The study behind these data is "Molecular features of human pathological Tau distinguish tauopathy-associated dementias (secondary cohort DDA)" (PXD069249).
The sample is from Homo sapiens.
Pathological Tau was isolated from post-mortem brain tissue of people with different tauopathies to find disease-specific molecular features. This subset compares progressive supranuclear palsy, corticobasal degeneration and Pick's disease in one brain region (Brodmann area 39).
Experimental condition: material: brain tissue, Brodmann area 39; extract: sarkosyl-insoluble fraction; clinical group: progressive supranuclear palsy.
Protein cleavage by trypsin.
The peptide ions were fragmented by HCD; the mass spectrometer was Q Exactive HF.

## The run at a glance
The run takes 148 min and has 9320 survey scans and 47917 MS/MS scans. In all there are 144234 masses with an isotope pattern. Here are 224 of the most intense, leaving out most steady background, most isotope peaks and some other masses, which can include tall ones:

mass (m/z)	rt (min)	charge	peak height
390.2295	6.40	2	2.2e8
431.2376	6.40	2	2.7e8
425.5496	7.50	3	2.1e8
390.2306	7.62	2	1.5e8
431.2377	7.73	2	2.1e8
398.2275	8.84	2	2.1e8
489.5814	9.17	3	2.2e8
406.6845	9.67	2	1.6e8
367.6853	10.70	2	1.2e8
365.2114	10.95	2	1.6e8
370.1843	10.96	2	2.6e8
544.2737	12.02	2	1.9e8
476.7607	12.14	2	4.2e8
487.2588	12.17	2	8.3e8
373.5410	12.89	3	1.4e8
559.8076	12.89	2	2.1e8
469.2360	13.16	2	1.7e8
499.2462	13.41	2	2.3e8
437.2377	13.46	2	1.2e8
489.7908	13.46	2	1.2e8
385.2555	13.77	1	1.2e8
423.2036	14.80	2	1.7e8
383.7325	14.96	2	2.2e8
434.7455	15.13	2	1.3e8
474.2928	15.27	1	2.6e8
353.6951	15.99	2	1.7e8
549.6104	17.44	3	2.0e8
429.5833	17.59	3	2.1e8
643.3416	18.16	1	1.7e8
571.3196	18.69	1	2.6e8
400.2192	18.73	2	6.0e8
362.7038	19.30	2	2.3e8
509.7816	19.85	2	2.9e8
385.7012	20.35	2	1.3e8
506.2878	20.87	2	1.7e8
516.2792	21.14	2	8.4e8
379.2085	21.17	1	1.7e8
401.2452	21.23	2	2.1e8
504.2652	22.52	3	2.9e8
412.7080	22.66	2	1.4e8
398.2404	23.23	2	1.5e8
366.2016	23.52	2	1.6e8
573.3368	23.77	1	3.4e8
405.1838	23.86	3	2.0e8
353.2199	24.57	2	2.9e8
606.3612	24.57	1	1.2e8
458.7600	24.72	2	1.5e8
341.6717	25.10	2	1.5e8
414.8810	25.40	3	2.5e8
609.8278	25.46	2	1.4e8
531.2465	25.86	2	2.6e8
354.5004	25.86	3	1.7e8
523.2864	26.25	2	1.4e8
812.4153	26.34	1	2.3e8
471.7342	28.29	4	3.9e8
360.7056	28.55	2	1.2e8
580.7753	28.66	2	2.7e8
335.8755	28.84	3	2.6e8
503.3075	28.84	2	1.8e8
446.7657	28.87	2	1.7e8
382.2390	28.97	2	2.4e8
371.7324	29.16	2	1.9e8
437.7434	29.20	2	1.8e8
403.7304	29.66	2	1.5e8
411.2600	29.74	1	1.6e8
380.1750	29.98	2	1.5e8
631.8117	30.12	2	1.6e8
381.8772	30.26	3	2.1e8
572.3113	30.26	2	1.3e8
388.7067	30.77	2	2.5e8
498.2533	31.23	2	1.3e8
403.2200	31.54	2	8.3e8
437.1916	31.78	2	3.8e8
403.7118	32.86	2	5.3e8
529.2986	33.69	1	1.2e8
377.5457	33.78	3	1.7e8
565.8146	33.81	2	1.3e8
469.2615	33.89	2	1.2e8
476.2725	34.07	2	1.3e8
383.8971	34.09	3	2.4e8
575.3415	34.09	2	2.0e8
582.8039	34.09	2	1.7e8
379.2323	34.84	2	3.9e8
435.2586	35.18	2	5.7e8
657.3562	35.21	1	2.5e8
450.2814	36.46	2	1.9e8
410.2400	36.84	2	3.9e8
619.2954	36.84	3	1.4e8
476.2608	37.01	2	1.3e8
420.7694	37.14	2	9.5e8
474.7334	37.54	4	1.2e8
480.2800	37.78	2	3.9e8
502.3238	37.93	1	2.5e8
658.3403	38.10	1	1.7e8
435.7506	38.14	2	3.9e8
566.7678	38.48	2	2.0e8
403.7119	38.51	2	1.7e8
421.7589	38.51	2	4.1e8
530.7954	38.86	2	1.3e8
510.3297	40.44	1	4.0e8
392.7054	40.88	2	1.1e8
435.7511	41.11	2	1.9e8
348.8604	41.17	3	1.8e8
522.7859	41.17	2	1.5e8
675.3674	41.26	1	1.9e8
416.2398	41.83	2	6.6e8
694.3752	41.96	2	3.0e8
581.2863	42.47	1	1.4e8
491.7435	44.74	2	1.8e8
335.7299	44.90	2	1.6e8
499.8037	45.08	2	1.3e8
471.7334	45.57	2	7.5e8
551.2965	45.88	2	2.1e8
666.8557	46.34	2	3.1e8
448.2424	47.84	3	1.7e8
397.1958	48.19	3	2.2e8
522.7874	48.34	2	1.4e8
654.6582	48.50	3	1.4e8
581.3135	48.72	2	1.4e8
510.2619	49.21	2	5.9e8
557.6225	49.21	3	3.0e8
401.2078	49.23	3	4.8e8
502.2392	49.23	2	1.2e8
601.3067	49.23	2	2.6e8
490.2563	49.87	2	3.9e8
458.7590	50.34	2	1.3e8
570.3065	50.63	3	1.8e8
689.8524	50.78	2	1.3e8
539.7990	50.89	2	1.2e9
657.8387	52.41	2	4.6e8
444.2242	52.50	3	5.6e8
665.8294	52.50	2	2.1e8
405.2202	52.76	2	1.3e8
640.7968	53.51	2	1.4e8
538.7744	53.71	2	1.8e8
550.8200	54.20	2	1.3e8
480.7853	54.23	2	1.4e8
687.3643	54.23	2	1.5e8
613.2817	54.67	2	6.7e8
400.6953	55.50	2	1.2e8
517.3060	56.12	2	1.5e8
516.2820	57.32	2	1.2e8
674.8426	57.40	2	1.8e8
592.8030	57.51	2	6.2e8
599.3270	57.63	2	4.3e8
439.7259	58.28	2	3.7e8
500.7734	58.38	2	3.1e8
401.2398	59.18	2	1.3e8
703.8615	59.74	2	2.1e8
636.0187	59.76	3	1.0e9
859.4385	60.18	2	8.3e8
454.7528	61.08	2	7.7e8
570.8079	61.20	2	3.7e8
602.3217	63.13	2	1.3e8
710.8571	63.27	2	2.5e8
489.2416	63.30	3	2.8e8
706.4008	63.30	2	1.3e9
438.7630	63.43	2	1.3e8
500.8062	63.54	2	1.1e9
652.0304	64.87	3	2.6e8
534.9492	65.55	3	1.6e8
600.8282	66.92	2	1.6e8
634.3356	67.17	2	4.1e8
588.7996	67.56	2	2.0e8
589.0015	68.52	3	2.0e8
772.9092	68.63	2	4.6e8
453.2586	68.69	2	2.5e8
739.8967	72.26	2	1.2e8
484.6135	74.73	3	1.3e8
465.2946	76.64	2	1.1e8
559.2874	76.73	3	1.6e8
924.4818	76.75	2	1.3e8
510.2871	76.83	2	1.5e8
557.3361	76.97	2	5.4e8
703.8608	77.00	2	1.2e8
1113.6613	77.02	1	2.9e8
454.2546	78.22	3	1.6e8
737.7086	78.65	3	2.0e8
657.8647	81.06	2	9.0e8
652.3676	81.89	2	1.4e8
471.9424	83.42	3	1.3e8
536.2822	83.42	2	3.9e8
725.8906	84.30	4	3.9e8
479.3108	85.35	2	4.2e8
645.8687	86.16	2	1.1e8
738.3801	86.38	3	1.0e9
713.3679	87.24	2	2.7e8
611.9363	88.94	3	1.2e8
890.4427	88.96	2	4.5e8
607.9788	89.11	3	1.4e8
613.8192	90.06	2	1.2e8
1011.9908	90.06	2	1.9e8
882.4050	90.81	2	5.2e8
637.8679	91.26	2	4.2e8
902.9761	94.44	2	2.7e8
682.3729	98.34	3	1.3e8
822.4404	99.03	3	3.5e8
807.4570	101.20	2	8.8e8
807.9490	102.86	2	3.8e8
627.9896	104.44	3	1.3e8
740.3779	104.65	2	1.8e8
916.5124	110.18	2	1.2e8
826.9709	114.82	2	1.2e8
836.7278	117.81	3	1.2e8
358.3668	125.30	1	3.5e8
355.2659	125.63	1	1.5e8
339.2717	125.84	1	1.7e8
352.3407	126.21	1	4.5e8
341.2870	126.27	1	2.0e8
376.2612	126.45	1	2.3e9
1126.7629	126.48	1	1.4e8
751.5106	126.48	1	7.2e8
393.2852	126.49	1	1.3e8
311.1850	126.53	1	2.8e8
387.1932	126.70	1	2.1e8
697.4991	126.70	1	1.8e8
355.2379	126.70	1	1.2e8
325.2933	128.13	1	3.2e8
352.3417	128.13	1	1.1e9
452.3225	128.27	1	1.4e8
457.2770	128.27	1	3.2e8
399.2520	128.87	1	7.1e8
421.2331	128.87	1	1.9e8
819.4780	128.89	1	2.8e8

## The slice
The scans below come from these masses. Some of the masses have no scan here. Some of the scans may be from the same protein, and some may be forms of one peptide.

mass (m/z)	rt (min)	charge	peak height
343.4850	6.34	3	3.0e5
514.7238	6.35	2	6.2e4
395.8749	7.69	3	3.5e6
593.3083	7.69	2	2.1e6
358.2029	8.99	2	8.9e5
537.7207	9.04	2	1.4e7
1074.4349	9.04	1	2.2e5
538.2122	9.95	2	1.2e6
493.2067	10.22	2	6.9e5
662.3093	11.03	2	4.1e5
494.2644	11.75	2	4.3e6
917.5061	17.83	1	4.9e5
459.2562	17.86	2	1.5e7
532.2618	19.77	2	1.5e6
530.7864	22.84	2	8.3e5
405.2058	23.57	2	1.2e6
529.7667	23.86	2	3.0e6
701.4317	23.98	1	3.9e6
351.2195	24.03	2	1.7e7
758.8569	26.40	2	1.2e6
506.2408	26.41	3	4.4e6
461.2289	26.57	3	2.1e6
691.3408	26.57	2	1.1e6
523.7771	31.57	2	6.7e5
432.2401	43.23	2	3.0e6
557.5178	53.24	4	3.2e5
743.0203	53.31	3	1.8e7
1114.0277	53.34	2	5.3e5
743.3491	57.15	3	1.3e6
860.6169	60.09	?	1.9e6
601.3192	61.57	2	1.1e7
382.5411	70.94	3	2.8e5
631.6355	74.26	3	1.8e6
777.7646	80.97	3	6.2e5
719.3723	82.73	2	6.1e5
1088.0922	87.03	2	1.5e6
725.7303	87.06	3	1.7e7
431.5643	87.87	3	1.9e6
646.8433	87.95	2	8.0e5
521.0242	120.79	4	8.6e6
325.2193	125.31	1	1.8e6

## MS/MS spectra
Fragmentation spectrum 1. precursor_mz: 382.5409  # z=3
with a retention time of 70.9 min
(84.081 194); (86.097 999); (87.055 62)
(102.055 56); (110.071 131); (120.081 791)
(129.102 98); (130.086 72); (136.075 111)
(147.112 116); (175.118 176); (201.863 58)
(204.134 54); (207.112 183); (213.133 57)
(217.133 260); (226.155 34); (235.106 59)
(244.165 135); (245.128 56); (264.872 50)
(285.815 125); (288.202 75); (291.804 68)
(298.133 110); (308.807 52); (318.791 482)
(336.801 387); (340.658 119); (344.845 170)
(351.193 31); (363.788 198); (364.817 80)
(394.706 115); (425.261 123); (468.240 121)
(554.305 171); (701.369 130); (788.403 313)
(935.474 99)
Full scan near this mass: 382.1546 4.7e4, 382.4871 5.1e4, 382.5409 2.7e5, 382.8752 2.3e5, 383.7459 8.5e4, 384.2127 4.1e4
Labelled peaks: 175.118 is y1 +R; 288.202 is y2 +I; 425.261 is y3 +H; 213.133 is y3²⁺; 554.305 is y4 +E; 701.369 is y5 +F; 351.193 is y5²⁺; 788.403 is y6 +S; 394.706 is y6²⁺; 935.474 is y7 +F; 468.240 is y7²⁺; 344.845 is y8³⁺ +P; 207.112 is int. FS-CO; 217.133 is int. PF-CO; 235.106 is int. FS; 245.128 is int. PF; 86.097 is imm L/I; 102.055 is imm E; 110.071 is imm H; 120.081 is imm F
Possible peptides:
* LPFSFEHIR 99%

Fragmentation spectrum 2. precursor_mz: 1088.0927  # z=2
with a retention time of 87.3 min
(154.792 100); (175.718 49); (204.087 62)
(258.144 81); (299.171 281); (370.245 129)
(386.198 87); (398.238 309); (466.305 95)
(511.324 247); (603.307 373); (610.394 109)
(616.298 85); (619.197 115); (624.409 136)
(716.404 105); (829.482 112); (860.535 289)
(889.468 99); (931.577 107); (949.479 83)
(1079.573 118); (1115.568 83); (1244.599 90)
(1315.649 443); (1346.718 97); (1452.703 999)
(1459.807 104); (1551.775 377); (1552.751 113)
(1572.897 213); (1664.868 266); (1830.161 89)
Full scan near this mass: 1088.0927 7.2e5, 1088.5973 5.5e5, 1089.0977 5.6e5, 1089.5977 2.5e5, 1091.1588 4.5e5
Labelled peaks: 603.307 is y5; 716.404 is y6 +I; 829.482 is y7 +L; 1115.568 is y10 +NGD; 1244.599 is y11 +E; 1315.649 is y12 +A; 1452.703 is y13 +H; 1551.775 is y14 +V; 1664.868 is y15 +L; 889.468 is y16²⁺ +I; 299.171 is b4; 398.238 is b5 +V; 511.324 is b6 +I; 624.409 is b7 +L; 860.535 is b9 +VH; 931.577 is b10 +A; 1346.718 is b14; 1459.807 is b15 +L; 1572.897 is b16 +I; 258.144 is y2-NH3; 386.198 is y3-H2O; 370.245 is a5; 1079.573 is p-NH3²⁺
Possible peptides:
* GLGAVILVHAENGDLIAQEQK 99%

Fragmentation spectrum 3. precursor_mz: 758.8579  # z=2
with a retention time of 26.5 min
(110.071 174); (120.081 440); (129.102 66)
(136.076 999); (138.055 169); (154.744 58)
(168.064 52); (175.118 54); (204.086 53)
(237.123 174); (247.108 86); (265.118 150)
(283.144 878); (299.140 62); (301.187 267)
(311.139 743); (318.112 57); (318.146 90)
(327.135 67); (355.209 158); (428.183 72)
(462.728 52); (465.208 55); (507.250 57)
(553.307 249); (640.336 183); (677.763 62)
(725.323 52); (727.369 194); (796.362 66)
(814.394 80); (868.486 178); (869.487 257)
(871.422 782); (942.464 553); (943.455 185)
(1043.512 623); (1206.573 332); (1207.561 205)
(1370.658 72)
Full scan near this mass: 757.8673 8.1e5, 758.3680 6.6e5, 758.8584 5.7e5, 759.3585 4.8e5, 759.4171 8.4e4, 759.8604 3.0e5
Labelled peaks: 355.209 is y3 +HAK; 553.307 is y5 +PT; 640.336 is y6 +S; 727.369 is y7 +S; 814.394 is y8 +S; 871.422 is y9 +G; 942.464 is y10 +A; 1043.512 is y11 +T; 1206.573 is y12 +Y; 311.139 is b2 +FY; 129.102 is y1-H2O; 462.728 is y10-H2O²⁺; 283.144 is a2; 237.123 is int. YT-CO; 247.108 is int. YT-H2O; 265.118 is int. YT; 299.140 is int. YY-CO; 327.135 is int. YY; 428.183 is int. YYT; 110.071 is imm H; 120.081 is imm F; 136.076 is imm Y
Possible peptides:
* FYYTAGSSSPTHAK 99%

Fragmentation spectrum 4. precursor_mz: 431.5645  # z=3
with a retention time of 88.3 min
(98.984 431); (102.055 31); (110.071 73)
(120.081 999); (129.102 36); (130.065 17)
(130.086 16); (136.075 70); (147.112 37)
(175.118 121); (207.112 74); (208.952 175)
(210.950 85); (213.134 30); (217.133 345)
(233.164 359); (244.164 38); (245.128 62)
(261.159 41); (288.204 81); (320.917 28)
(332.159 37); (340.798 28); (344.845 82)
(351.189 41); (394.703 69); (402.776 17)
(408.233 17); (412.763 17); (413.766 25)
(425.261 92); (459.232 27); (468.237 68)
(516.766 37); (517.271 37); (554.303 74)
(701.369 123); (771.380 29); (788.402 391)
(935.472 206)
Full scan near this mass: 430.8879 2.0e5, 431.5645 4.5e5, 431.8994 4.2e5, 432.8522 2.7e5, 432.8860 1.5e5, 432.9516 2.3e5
Compared with scan 1, the neutral mass is about 147.07 Da heavier. Shared peaks include that scan's y4, y5, y5²⁺, y6, y6²⁺, y7, y7²⁺ and y8³⁺.
Labelled peaks: 175.118 is y1 +R; 288.204 is y2 +I; 425.261 is y3 +H; 213.134 is y3²⁺; 554.303 is y4 +E; 701.369 is y5 +F; 351.189 is y5²⁺; 788.402 is y6 +S; 394.703 is y6²⁺; 935.472 is y7 +F; 468.237 is y7²⁺; 516.766 is y8²⁺ +P; 344.845 is y8³⁺; 261.159 is b2 +FL; 408.233 is y3-NH3; 771.380 is y6-NH3; 459.232 is y7-H2O²⁺; 233.164 is a2; 217.133 is int. PF-CO; 245.128 is int. PF; 332.159 is int. PFS; 102.055 is imm E; 110.071 is imm H; 120.081 is imm F; 517.271 is y8²⁺ iso1
Possible peptides:
* FLPFSFEHIR 99%

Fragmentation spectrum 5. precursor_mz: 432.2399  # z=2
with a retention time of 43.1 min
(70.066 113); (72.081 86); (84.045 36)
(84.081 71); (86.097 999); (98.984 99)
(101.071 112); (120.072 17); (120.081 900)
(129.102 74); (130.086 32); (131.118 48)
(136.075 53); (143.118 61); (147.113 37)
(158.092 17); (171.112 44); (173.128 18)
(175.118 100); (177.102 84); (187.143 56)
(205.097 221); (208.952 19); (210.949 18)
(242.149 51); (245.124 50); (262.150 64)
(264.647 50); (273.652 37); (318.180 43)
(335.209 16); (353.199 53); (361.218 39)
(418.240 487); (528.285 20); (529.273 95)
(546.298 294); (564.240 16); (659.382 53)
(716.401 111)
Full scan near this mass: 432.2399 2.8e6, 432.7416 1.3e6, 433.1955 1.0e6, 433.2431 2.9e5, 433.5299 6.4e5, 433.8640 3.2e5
Labelled peaks: 175.118 is y1 +R; 262.150 is y2 +S; 361.218 is y3 +V; 418.240 is y4 +G; 546.298 is y5 +Q; 273.652 is y5²⁺; 659.382 is y6 +L; 716.401 is y7 +G; 205.097 is b2 +FG; 318.180 is b3 +L; 158.092 is y1-NH3; 245.124 is y2-NH3; 528.285 is y5-H2O; 529.273 is y5-NH3; 264.647 is y5-H2O²⁺; 177.102 is a2; 143.118 is int. GL-CO; 171.112 is int. GL; 242.149 is int. LQ; 72.081 is imm V; 84.045 is imm Q-NH3; 86.097 is imm L/I; 101.071 is imm Q; 120.081 is imm F
Possible peptides:
* FGLQGVSR 99%

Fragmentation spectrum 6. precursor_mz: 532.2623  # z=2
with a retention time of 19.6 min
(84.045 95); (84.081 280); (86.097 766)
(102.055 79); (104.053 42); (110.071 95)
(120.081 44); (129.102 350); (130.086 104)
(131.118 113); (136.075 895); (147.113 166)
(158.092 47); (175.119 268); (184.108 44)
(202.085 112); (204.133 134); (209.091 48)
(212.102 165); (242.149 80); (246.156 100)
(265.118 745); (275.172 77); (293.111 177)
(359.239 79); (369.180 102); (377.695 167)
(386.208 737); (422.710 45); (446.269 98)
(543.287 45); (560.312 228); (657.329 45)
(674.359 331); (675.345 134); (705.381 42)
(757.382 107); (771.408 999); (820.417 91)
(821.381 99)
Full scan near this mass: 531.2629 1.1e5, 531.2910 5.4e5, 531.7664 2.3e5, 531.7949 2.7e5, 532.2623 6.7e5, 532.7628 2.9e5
Labelled peaks: 175.119 is y1 +R; 246.156 is y2 +A; 359.239 is y3 +L; 446.269 is y4 +S; 560.312 is y5 +N; 674.359 is y6 +N; 771.408 is y7 +P; 386.208 is y7²⁺; 293.111 is b2 +YE; 158.092 is y1-NH3; 543.287 is y5-NH3; 657.329 is y6-NH3; 377.695 is y7-NH3²⁺; 265.118 is a2; 184.108 is int. PN-CO; 212.102 is int. PN; 84.045 is imm E-H2O; 86.097 is imm L/I; 102.055 is imm E; 136.075 is imm Y
Possible peptides:
* YEPNNSLAR 99%

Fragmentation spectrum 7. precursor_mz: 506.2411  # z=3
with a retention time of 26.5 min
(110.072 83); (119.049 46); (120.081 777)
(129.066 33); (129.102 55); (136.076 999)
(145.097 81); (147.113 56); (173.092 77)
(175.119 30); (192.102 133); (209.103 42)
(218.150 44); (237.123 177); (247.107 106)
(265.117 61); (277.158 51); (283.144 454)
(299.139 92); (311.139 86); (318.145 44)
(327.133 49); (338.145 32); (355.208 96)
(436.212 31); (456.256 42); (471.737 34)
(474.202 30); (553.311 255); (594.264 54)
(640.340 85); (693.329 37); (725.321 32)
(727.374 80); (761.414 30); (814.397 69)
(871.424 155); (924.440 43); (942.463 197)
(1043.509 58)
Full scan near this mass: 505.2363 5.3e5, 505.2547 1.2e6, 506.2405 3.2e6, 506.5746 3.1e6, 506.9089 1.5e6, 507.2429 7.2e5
Same neutral mass as scan 3, at another charge and at about the same time. Recurring here: that scan's y3, y5, y6, y7, y8, y9, y10 and y11.
Labelled peaks: 147.113 is y1 +K; 218.150 is y2 +A; 355.208 is y3 +H; 456.256 is y4 +T; 553.311 is y5 +P; 277.158 is y5²⁺; 640.340 is y6 +S; 727.374 is y7 +S; 814.397 is y8 +S; 871.424 is y9 +G; 436.212 is y9²⁺; 942.463 is y10 +A; 471.737 is y10²⁺; 1043.509 is y11 +T; 311.139 is b2 +FY; 474.202 is b3 +Y; 129.102 is y1-H2O; 283.144 is a2; 129.066 is int. AG; 145.097 is int. TA-CO; 173.092 is int. TA; 209.103 is int. HA; 237.123 is int. YT-CO; 247.107 is int. YT-H2O; 265.117 is int. YT; 299.139 is int. YY-CO; 327.133 is int. YY; 110.072 is imm H; 120.081 is imm F; 136.076 is imm Y
Possible peptides:
* FYYTAGSSSPTHAK 99%

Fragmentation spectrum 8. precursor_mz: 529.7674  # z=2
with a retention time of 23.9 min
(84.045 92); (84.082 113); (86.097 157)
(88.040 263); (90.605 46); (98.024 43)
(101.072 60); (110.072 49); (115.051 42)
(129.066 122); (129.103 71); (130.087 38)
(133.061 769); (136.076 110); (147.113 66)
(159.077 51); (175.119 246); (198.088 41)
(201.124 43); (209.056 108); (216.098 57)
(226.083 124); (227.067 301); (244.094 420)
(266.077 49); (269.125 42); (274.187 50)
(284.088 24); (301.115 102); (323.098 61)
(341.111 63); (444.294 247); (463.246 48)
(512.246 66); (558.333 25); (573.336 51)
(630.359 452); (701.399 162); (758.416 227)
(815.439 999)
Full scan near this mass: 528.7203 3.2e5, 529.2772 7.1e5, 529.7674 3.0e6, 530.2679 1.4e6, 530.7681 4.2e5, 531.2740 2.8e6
Labelled peaks: 175.119 is y1 +R; 274.187 is y2 +V; 444.294 is y4 +GL; 573.336 is y5 +E; 630.359 is y6 +G; 701.399 is y7 +A; 758.416 is y8 +G; 815.439 is y9 +G; 244.094 is b2 +DQ; 301.115 is b3 +G; 463.246 is y10-H2O²⁺; 226.083 is b2-H2O; 227.067 is b2-NH3; 284.088 is b3-NH3; 341.111 is b4-NH3; 88.040 is a1; 216.098 is a2; 115.051 is int. GG; 129.066 is int. GA; 84.045 is imm E-H2O; 86.097 is imm L/I; 101.072 is imm Q
Possible peptides:
* DQGGAGEGLVR 99%

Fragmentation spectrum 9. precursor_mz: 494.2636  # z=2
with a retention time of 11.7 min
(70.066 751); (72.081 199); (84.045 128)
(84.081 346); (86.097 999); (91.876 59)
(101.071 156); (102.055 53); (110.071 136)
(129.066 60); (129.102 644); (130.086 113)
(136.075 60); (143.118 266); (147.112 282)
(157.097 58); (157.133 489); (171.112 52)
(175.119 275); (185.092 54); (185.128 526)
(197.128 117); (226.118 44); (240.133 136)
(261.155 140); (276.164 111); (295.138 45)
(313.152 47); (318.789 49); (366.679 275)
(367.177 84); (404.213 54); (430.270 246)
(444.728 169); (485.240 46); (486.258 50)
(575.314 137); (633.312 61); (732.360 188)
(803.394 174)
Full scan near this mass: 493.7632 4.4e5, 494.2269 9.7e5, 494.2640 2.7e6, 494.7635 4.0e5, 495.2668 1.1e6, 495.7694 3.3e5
Labelled peaks: 175.119 is y1 +R; 276.164 is y2 +T; 803.394 is y7; 185.128 is b2 +LA; 485.240 is b5 +GNE; 486.258 is y4-NH3; 157.133 is a2; 72.081 is imm V; 84.045 is imm E-H2O; 86.097 is imm L/I; 101.071 is imm Q; 102.055 is imm E
Possible peptides:
* LAGNEQVTR 50%
* RQAEIENK 20%
Different peptides fit this precursor.

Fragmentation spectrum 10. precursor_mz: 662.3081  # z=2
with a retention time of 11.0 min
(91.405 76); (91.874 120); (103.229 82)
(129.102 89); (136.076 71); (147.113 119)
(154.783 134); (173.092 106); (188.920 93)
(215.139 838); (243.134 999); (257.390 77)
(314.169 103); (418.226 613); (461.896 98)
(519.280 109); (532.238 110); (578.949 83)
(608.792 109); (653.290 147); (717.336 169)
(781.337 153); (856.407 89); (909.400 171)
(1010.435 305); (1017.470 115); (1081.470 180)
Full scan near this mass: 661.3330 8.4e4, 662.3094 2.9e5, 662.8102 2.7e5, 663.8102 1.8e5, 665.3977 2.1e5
Labelled peaks: 147.113 is y1 +K; 418.226 is y4 +PSS; 519.280 is y5 +T; 781.337 is y7 +DM[Oxidation]; 909.400 is y8 +Q; 1010.435 is y9 +T; 1081.470 is y10 +A; 243.134 is b2 +LE; 314.169 is b3 +A; 129.102 is y1-H2O; 717.336 is y7-CH4SO; 532.238 is y10-H2O²⁺; 215.139 is a2; 173.092 is int. AT
Possible peptides:
* LEATQDM[Oxidation]TPSSK 99%

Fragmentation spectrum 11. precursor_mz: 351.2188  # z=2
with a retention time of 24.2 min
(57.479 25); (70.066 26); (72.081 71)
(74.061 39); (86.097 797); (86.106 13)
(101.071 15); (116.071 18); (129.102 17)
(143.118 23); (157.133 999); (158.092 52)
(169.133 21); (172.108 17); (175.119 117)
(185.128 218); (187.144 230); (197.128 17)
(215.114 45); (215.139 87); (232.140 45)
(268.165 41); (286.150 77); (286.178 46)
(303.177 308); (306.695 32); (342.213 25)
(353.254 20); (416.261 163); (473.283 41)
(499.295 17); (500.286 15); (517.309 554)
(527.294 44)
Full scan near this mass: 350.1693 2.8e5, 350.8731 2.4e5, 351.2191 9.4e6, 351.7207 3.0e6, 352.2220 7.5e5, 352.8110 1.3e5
Labelled peaks: 175.119 is y1 +R; 232.140 is y2 +G; 303.177 is y3 +A; 416.261 is y4 +I; 517.309 is y5 +T; 185.128 is b2 +AI; 286.178 is b3 +T; 158.092 is y1-NH3; 215.114 is y2-NH3; 286.150 is y3-NH3; 499.295 is y5-H2O; 500.286 is y5-NH3; 306.695 is y6-H2O²⁺; 268.165 is b3-H2O; 157.133 is a2; 342.213 is p-H2O²⁺; 187.144 is int. IT-CO; 197.128 is int. IT-H2O; 215.139 is int. IT; 74.061 is imm T; 86.097 is imm L/I
Possible peptides:
* AITIAGR 99%

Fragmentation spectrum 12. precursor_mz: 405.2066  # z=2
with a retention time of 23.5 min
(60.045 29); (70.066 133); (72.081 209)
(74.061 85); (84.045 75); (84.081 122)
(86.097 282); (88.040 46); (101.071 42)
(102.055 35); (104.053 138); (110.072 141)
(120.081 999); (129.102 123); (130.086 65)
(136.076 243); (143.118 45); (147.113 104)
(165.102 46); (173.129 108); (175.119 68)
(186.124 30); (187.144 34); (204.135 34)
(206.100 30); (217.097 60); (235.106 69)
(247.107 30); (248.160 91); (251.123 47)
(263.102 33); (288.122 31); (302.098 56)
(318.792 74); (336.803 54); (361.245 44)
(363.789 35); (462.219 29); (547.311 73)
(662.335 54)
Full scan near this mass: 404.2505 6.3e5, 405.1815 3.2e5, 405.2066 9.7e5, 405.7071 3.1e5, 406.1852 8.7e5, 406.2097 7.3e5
Labelled peaks: 147.113 is y1 +K; 248.160 is y2 +T; 361.245 is y3 +L; 547.311 is y5 +GE; 662.335 is y6 +D; 263.102 is b2 +FD; 129.102 is y1-H2O; 130.086 is y1-NH3; 235.106 is a2; 302.098 is int. DGE; 74.061 is imm T; 84.045 is imm E-H2O; 84.081 is imm K-NH3; 86.097 is imm L/I; 88.040 is imm D; 102.055 is imm E; 120.081 is imm F
Possible peptides:
* FDGELTK 85%

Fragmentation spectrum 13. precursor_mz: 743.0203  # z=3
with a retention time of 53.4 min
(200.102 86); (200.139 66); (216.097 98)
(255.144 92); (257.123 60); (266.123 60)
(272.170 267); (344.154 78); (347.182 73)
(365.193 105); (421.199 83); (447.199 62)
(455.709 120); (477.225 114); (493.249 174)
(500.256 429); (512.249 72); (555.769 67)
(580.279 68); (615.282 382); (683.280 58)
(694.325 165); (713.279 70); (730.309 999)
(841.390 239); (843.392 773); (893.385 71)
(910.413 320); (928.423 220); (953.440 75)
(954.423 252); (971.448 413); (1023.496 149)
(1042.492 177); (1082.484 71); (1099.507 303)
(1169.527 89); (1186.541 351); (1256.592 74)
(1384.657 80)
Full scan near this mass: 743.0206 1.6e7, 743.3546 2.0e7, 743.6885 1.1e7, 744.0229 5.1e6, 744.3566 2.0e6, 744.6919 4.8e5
Labelled peaks: 272.170 is y2 +PR; 500.256 is y4 +NN; 615.282 is y5 +D; 730.309 is y6 +D; 843.392 is y7 +I; 971.448 is y8 +Q; 1042.492 is y9 +A; 1099.507 is y10 +G; 1186.541 is y11 +S; 365.193 is b3 +NLH; 493.249 is b4 +Q; 580.279 is b5 +S; 694.325 is b6 +N; 841.390 is b7 +F; 421.199 is b7²⁺; 928.423 is b8 +S; 1256.592 is b12; 1384.657 is b13 +Q; 255.144 is y2-NH3; 713.279 is y6-NH3; 953.440 is y8-H2O; 954.423 is y8-NH3; 477.225 is y8-H2O²⁺; 1082.484 is y10-NH3; 347.182 is b3-H2O; 910.413 is b8-H2O; 455.709 is b8-H2O²⁺; 1023.496 is b9-H2O; 512.249 is b9-H2O²⁺; 555.769 is b10-H2O²⁺; 200.139 is a2; 200.102 is int. AQ; 216.097 is int. QS; 257.123 is int. GAQ; 266.123 is int. HQ; 344.154 is int. SGAQ
Possible peptides:
* NLHQSNFSLSGAQIDDNNPR 99%

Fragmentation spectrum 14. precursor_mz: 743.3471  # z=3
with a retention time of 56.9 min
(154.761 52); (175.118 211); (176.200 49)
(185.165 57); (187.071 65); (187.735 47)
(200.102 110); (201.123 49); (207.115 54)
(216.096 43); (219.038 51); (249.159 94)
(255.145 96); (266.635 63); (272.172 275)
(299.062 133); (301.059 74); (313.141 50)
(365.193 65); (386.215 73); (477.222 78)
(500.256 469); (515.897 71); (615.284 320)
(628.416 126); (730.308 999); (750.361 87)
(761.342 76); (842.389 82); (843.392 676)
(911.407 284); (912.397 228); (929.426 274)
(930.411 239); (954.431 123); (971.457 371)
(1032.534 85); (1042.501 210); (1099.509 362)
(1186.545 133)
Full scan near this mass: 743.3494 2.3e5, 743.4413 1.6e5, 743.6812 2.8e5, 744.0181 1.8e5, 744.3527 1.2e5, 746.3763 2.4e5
Compared with scan 13, this peptide measures about 0.98 Da heavier. Shared peaks include that scan's b3, y2, y4, y5, y6, y7, y8 and y10. Shifted by that mass: scan 13's b7 to 842.389.
Labelled peaks: 175.118 is y1 +R; 272.172 is y2 +P; 386.215 is y3 +N; 500.256 is y4 +N; 615.284 is y5 +D; 730.308 is y6 +D; 843.392 is y7 +I; 971.457 is y8 +Q; 1099.509 is y10 +GA; 365.193 is b3 +NLH; 842.389 is b7; 1042.501 is b9 +SL; 1186.545 is b11 +SG; 255.145 is y2-NH3; 954.431 is y8-NH3; 477.222 is y8-H2O²⁺; 911.407 is b8-H2O; 912.397 is b8-NH3; 200.102 is int. AQ; 201.123 is int. SL; 216.096 is int. QS
Possible peptides:
* NLHQSN[Deamidated]FSLSGAQIDDNNPR 70%
* NLHQ[Deamidated]SNFSLSGAQIDDNNPR 25%
The site of the modification is ambiguous.

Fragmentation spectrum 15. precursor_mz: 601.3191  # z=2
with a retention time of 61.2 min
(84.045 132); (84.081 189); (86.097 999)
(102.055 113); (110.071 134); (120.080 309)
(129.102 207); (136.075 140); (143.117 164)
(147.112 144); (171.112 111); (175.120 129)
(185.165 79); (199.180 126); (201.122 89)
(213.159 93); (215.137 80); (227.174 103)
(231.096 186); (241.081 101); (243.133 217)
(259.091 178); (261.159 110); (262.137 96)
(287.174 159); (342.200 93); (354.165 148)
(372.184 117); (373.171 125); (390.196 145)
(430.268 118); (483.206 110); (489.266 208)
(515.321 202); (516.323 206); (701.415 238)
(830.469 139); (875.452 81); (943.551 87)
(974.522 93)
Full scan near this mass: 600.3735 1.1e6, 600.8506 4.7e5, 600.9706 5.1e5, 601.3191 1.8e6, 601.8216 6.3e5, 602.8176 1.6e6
Labelled peaks: 147.112 is y1 +K; 262.137 is y2 +D; 390.196 is y3 +Q; 489.266 is y4 +V; 701.415 is y6 +VL; 943.551 is y8 +LE; 259.091 is b2 +EE; 129.102 is y1-H2O; 372.184 is y3-H2O; 373.171 is y3-NH3; 241.081 is b2-H2O; 354.165 is b3-H2O; 483.206 is b4-H2O; 102.055 is a1; 231.096 is a2; 185.165 is int. VL-CO; 213.159 is int. VL; 215.137 is int. EL-CO; 243.133 is int. EL; 342.200 is int. LEV; 84.045 is imm E-H2O; 84.081 is imm K-NH3; 86.097 is imm L/I
Possible peptides:
* EELEVLVQDK 99%

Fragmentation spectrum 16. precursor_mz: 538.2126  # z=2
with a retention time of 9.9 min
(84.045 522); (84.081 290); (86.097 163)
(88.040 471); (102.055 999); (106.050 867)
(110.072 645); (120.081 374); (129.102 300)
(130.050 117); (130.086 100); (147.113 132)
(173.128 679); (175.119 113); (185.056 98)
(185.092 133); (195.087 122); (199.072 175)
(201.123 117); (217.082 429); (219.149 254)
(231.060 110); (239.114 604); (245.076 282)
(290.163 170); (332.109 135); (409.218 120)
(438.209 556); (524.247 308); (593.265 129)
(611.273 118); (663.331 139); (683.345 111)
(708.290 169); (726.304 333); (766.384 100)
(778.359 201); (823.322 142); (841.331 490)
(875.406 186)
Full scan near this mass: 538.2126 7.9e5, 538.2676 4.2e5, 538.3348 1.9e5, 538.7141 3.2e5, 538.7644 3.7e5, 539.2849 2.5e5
Labelled peaks: 106.050 is y1 +S; 239.114 is b2 +HT; 409.218 is b4 +LG; 524.247 is b5 +D; 611.273 is b6 +S; 726.304 is b7 +D; 841.331 is b8 +N[Deamidated]; 88.040 is y1-H2O; 217.082 is y2-H2O; 332.109 is y3-H2O; 593.265 is b6-H2O; 708.290 is b7-H2O; 823.322 is b8-H2O; 231.060 is int. DN[Deamidated]; 245.076 is int. N[Deamidated]E; 84.045 is imm E-H2O; 86.097 is imm L/I; 102.055 is imm E; 110.072 is imm H
Possible peptides:
* HTLGDSDN[Deamidated]ES 99%

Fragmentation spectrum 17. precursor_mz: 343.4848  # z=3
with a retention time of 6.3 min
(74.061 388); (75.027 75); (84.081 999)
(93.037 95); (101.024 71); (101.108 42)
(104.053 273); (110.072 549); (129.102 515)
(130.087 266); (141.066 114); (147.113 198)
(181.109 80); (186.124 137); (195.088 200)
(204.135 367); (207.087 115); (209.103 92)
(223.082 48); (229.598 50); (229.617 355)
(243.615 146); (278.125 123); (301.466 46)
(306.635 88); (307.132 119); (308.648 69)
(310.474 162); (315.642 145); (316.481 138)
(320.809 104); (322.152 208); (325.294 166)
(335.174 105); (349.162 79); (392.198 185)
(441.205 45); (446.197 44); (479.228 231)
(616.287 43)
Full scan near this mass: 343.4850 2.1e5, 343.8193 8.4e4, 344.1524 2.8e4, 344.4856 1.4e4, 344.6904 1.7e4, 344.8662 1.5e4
Labelled peaks: 147.113 is y1 +K; 74.061 is y1²⁺; 204.135 is y2 +G; 335.174 is y3 +M; 392.198 is y4 +G; 479.228 is y5 +S; 616.287 is y6 +H; 308.648 is y6²⁺; 441.205 is y9²⁺ +GHA; 207.087 is b4²⁺; 129.102 is y1-H2O; 130.087 is y1-NH3; 186.124 is y2-H2O; 141.066 is b2-CH4SO; 278.125 is b3-CH4SO; 349.162 is b4-CH4SO; 322.152 is p-CH4SO³⁺; 84.081 is imm K-NH3; 101.108 is imm K; 104.053 is imm M; 110.072 is imm H
Possible peptides:
* M[Oxidation]GHAHSGMGK 99%

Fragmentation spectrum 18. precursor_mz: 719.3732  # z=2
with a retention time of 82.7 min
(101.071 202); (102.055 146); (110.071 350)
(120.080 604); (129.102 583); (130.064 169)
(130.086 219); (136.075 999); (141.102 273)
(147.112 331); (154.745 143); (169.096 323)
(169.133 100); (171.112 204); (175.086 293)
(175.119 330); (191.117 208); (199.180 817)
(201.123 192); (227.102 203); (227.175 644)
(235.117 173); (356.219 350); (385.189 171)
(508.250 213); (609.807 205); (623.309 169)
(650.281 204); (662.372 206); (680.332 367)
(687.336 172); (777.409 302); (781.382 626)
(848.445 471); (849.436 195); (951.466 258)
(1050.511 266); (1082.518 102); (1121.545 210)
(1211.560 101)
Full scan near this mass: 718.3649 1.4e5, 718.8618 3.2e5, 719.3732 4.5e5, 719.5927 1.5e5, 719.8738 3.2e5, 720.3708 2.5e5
Labelled peaks: 623.309 is y6; 680.332 is y7 +G; 781.382 is y8 +T; 951.466 is y10 +GI; 1082.518 is y11 +M; 1211.560 is y12 +E; 227.175 is b2 +IL; 356.219 is b3 +E; 508.250 is y5-H2O; 199.180 is a2; 102.055 is imm E; 110.071 is imm H
Possible peptides:
* ILEMGITGPEGHAL 90%

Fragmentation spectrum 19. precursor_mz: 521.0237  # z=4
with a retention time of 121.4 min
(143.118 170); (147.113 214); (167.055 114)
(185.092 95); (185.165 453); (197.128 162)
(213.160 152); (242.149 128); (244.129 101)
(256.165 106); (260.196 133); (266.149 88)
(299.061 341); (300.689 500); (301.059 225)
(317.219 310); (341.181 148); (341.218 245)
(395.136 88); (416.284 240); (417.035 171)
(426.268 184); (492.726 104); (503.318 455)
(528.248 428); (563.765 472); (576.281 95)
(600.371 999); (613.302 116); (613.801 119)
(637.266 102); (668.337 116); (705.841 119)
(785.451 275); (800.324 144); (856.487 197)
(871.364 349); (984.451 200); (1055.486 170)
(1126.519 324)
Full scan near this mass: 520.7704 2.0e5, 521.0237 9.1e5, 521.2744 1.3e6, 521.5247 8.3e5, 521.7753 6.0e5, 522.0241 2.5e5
Labelled peaks: no ion series assigned
Possible peptides: unassigned

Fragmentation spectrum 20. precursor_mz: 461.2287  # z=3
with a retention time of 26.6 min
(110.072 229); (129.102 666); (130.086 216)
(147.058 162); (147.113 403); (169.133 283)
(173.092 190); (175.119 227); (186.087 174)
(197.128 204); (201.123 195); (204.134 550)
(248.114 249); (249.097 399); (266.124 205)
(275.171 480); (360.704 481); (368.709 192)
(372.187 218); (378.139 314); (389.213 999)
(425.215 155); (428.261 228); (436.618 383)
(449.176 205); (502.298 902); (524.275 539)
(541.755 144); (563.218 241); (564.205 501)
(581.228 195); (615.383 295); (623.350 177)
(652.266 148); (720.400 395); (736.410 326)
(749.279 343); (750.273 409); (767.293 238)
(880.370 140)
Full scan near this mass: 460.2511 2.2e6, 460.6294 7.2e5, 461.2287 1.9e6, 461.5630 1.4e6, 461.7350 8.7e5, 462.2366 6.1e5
Labelled peaks: 147.113 is y1 +K; 204.134 is y2 +G; 275.171 is y3 +A; 389.213 is y4 +N; 502.298 is y5 +I; 615.383 is y6 +L; 266.124 is b2 +QH; 581.228 is b5 +EAD; 652.266 is b6 +A; 767.293 is b7 +D; 880.370 is b8 +L; 129.102 is y1-H2O; 130.086 is y1-NH3; 372.187 is y4-NH3; 248.114 is b2-H2O; 249.097 is b2-NH3; 378.139 is b3-NH3; 449.176 is b4-NH3; 563.218 is b5-H2O; 564.205 is b5-NH3; 749.279 is b7-H2O; 750.273 is b7-NH3; 186.087 is int. NA; 110.072 is imm H
Possible peptides:
* QHEADADLINAGK 99%

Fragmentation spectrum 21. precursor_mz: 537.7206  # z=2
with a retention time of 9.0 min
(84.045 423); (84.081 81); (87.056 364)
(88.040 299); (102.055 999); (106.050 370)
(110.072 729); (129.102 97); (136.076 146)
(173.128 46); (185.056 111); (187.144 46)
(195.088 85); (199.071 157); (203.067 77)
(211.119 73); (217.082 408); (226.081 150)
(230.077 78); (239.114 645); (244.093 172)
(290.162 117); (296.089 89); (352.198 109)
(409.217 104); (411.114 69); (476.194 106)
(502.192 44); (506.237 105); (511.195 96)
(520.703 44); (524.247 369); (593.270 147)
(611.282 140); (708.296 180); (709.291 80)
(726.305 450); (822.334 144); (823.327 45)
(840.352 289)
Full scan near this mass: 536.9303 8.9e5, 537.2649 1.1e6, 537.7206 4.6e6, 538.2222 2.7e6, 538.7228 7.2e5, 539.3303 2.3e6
Compared with scan 16, the neutral mass is about 0.98 Da lighter. Shared peaks include scan 16's b2, b4, b5, b6, b7 and y1. Shifted by that mass: that scan's b8 to 840.352.
Labelled peaks: 106.050 is y1 +S; 239.114 is b2 +HT; 352.198 is b3 +L; 409.217 is b4 +G; 524.247 is b5 +D; 611.282 is b6 +S; 726.305 is b7 +D; 840.352 is b8 +N; 88.040 is y1-H2O; 217.082 is y2-H2O; 506.237 is b5-H2O; 593.270 is b6-H2O; 708.296 is b7-H2O; 822.334 is b8-H2O; 823.327 is b8-NH3; 476.194 is b9-H2O²⁺; 211.119 is a2; 185.056 is int. DS-H2O; 203.067 is int. DS; 226.081 is int. NE-H2O; 230.077 is int. DN; 244.093 is int. NE; 84.045 is imm E-H2O; 87.056 is imm N; 102.055 is imm E; 110.072 is imm H
Possible peptides:
* HTLGDSDNES 99%

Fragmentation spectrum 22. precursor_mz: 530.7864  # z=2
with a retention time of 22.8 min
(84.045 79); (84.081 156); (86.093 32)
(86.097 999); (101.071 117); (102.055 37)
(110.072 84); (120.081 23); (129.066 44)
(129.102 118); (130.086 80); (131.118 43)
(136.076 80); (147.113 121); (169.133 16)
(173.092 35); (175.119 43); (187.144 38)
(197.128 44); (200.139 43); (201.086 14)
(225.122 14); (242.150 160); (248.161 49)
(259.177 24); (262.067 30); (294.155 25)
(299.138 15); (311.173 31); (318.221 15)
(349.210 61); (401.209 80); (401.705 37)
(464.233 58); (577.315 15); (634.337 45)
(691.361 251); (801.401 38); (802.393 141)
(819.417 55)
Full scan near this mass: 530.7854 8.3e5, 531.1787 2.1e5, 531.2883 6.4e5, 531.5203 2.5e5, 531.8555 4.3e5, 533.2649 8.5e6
Labelled peaks: 147.113 is y1 +K; 248.161 is y2 +T; 349.210 is y3 +T; 464.233 is y4 +D; 577.315 is y5 +L; 634.337 is y6 +G; 691.361 is y7 +G; 819.417 is y8 +Q; 129.066 is b2 +GA; 242.150 is b3 +I; 129.102 is y1-H2O; 130.086 is y1-NH3; 801.401 is y8-H2O; 802.393 is y8-NH3; 401.209 is y8-H2O²⁺; 401.705 is y8-NH3²⁺; 101.071 is a2; 84.045 is imm Q-NH3; 84.081 is imm K-NH3; 86.097 is imm L/I
Possible peptides:
* GAIQGGLDTTK 99%

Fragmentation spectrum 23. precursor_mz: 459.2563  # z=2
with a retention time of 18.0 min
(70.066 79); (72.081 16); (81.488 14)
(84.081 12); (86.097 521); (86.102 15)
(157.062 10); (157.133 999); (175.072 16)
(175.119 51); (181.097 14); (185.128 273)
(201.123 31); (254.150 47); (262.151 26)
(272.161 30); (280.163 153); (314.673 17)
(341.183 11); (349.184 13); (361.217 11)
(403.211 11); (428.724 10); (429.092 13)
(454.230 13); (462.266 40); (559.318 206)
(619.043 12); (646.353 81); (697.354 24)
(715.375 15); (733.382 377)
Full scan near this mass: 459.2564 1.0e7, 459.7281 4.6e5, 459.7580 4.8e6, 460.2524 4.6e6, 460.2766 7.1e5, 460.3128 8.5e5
Labelled peaks: 175.119 is y1 +R; 262.151 is y2 +S; 361.217 is y3 +V; 462.266 is y4 +T; 559.318 is y5 +P; 280.163 is y5²⁺; 646.353 is y6 +S; 733.382 is y7 +S; 185.128 is b2 +AI; 272.161 is b3 +S; 314.673 is y6-H2O²⁺; 715.375 is y7-H2O; 254.150 is b3-H2O; 341.183 is b4-H2O; 157.133 is a2; 157.062 is int. SS-H2O; 175.072 is int. SS; 201.123 is int. IS; 70.066 is imm P; 72.081 is imm V; 86.097 is imm L/I
Possible peptides:
* AISSPTVSR 99%

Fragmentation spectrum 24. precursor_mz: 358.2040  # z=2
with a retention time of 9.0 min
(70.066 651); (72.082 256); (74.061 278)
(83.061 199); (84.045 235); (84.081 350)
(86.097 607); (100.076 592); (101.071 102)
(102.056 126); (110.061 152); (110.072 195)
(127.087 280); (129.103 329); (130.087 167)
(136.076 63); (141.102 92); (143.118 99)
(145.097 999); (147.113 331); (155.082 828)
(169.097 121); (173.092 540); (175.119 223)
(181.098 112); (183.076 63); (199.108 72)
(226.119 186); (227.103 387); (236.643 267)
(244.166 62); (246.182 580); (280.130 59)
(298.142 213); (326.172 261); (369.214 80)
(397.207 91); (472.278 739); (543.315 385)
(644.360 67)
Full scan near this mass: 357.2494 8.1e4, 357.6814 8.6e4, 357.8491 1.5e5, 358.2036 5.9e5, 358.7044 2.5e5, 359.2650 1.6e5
Labelled peaks: 147.113 is y1 +K; 246.182 is y2 +V; 472.278 is y4 +PE; 236.643 is y4²⁺; 543.315 is y5 +A; 644.360 is y6 +T; 173.092 is b2 +AT; 129.103 is y1-H2O; 130.087 is y1-NH3; 155.082 is b2-H2O; 226.119 is b3-H2O; 145.097 is a2; 141.102 is int. AP-CO; 169.097 is int. AP; 199.108 is int. PE-CO; 227.103 is int. PE; 280.130 is int. APE-H2O; 298.142 is int. APE; 326.172 is int. PEV; 397.207 is int. APEV; 70.066 is imm P; 72.082 is imm V; 74.061 is imm T; 84.045 is imm E-H2O; 84.081 is imm K-NH3; 102.056 is imm E
Possible peptides:
* ATAPEVK 99%

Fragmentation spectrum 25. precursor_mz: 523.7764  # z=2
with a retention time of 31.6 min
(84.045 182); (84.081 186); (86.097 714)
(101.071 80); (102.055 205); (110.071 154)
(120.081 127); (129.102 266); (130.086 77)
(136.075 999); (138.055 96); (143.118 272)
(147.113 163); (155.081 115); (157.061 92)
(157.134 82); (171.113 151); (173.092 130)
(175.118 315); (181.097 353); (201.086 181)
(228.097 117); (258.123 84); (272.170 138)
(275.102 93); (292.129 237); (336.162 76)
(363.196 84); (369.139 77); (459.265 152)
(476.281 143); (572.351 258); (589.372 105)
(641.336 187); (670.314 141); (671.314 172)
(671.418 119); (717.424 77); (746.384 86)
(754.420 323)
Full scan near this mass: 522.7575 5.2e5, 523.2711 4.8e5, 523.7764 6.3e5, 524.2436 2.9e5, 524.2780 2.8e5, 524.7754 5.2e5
Labelled peaks: 175.118 is y1 +R; 363.196 is y3 +ST; 476.281 is y4 +I; 589.372 is y5 +I; 717.424 is y7 +GA; 369.139 is b4-H2O; 102.055 is a1; 84.045 is imm E-H2O; 86.097 is imm L/I
Possible peptides:
* EEAGAIISTR 90%

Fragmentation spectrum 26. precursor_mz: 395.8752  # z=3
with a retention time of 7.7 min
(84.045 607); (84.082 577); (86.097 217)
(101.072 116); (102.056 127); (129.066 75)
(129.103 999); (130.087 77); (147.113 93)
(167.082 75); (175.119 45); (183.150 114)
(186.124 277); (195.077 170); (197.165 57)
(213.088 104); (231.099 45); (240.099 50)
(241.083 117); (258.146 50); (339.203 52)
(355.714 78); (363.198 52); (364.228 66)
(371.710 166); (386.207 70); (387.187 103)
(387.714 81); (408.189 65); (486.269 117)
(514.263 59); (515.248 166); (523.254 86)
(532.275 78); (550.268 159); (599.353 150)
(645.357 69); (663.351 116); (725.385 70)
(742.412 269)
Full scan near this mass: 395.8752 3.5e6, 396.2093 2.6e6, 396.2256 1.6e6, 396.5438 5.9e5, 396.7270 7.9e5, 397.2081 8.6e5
Labelled peaks: 147.113 is y1 +K; 532.275 is y4 +QQE; 645.357 is y5 +L; 742.412 is y6 +P; 371.710 is y6²⁺; 129.103 is y1-H2O; 130.087 is y1-NH3; 258.146 is y2-H2O; 386.207 is y3-H2O; 387.187 is y3-NH3; 514.263 is y4-H2O; 515.248 is y4-NH3; 725.385 is y6-NH3; 363.198 is y6-NH3²⁺; 241.083 is b2-H2O; 523.254 is b5-H2O; 102.056 is a1; 231.099 is a2; 339.203 is int. PLQ; 84.045 is imm E-H2O; 84.082 is imm K-NH3; 86.097 is imm L/I; 101.072 is imm Q
Possible peptides:
* EEGKPLQQEK 90%

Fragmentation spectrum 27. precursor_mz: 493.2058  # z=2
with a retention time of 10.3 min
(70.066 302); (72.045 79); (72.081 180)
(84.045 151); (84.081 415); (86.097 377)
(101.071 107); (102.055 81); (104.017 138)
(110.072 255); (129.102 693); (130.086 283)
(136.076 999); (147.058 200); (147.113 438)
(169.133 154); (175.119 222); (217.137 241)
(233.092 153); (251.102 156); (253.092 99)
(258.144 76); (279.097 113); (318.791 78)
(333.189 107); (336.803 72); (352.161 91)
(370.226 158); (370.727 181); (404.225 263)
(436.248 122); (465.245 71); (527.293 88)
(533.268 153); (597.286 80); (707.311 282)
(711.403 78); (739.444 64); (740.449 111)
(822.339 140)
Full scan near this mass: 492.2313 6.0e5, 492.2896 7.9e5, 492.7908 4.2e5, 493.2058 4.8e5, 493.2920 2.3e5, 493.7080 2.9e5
Labelled peaks: 175.119 is y1 +R; 333.189 is y3 +AS; 404.225 is y4 +A; 533.268 is y5 +E; 707.311 is y6 +C[Propionamide]; 822.339 is y7 +D; 279.097 is b2 +YD; 251.102 is a2; 84.045 is imm E-H2O; 102.055 is imm E; 136.076 is imm Y
Possible peptides:
* YDC[Propionamide]EAASR 99%

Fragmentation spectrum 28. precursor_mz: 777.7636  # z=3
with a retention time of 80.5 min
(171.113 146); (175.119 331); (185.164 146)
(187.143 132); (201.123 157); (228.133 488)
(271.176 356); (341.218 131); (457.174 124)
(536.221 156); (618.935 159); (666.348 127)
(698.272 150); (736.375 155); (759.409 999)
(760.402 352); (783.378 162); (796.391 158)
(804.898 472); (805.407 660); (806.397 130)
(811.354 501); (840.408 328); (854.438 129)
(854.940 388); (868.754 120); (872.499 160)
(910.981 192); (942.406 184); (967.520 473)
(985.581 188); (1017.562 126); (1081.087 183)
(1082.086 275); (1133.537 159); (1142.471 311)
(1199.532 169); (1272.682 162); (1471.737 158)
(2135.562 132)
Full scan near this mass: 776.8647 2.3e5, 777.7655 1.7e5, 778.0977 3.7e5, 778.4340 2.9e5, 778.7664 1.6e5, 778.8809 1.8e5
Against scan 2, the neutral mass is about 156.10 Da heavier. Moved by the same mass, divided by the ion's charge: scan 2's y5 to 759.409 (y6 here), y6 to 872.499 (y7 here), y7 to 985.581 (y8 here), y12 to 1471.737 (y13 here), y16²⁺ to 967.520 (y17²⁺ here).
Labelled peaks: 175.119 is y1 +R; 759.409 is y6; 872.499 is y7 +I; 985.581 is y8 +L; 1471.737 is y13; 736.375 is y13²⁺; 804.898 is y14²⁺ +H; 854.438 is y15²⁺ +V; 910.981 is y16²⁺ +L; 967.520 is y17²⁺ +I; 1081.087 is y20²⁺ +GAV; 171.113 is b2 +GL; 228.133 is b3 +G; 796.391 is y14-NH3²⁺; 341.218 is int. LGAV; 805.407 is y14²⁺ iso1
Possible peptides:
* GLGAVILVHAENGDLIAQEQKR 99%

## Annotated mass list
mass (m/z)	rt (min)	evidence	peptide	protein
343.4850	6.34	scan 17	M[Oxidation]GHAHSGMGK	SYN1
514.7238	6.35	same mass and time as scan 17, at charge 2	M[Oxidation]GHAHSGMGK	SYN1
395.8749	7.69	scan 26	EEGKPLQQEK	NEFM
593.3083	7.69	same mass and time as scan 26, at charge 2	EEGKPLQQEK	NEFM
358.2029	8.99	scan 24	ATAPEVK	NEFM
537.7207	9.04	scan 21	HTLGDSDNES	FTH1
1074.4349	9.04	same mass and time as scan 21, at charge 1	HTLGDSDNES	FTH1
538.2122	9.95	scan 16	HTLGDSDN[Deamidated]ES	FTH1
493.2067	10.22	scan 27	YDC[Propionamide]EAASR	NCAM2
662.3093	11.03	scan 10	LEATQDM[Oxidation]TPSSK	MAP2
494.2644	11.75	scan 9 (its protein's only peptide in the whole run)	LAGNEQVTR (only a guess)	RRP1, if the peptide is right (rests on one peptide)
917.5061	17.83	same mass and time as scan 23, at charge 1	AISSPTVSR	TPPP
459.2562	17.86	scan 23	AISSPTVSR	TPPP
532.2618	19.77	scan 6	YEPNNSLAR	PLCB1
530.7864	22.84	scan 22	GAIQGGLDTTK	PLIN4
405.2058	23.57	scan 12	FDGELTK	GNPDA1
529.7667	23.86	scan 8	DQGGAGEGLVR	MAP2
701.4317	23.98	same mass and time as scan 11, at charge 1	AITIAGR	CRMP1
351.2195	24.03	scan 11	AITIAGR	CRMP1
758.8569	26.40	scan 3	FYYTAGSSSPTHAK	CLDN11
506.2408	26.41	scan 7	FYYTAGSSSPTHAK	CLDN11
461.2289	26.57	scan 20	QHEADADLINAGK	OXCT1
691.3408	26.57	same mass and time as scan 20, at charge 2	QHEADADLINAGK	OXCT1
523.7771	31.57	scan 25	EEAGAIISTR	ACOT7
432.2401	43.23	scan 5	FGLQGVSR	CRMP1
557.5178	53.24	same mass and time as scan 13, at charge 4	NLHQSNFSLSGAQIDDNNPR	CRMP1
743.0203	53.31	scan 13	NLHQSNFSLSGAQIDDNNPR	CRMP1
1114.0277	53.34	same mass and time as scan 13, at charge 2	NLHQSNFSLSGAQIDDNNPR	CRMP1
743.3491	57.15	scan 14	NLHQSN[Deamidated]FSLSGAQIDDNNPR (site uncertain)	CRMP1
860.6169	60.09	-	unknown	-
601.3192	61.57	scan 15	EELEVLVQDK	CRMP1
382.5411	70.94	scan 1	LPFSFEHIR	ATP6V0A1
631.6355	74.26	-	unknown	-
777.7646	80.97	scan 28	GLGAVILVHAENGDLIAQEQKR	CRMP1
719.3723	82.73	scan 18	ILEMGITGPEGHAL	CRMP1
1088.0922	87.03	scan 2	GLGAVILVHAENGDLIAQEQK	CRMP1
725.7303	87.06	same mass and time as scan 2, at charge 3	GLGAVILVHAENGDLIAQEQK	CRMP1
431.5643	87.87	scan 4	FLPFSFEHIR	ATP6V0A1
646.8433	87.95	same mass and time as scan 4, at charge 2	FLPFSFEHIR	ATP6V0A1
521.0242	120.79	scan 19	unknown	-
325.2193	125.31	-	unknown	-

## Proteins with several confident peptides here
- Scans 1 and 4: 2 peptides of V-type proton ATPase 116 kDa subunit a 1 (ATP6V0A1, Q93050). These scans cover residues 822-831 of its 837 residues.
- Scans 2, 5, 11, 13, 14, 15, 18 and 28: 7 peptides of Dihydropyrimidinase-related protein 1 (CRMP1, Q14194). These scans cover residues 150-159, 190-225, 239-245, 489-496 and 533-552 of its 572 residues.
- Scans 8 and 10: 2 peptides of Microtubule-associated protein 2 (MAP2, P11137). These scans cover residues 33-43 and 1072-1083 of its 1827 residues.
- Scans 24 and 26: 2 peptides of Neurofilament medium polypeptide (NEFM, P07197). These scans cover residues 515-521 and 763-772 of its 916 residues.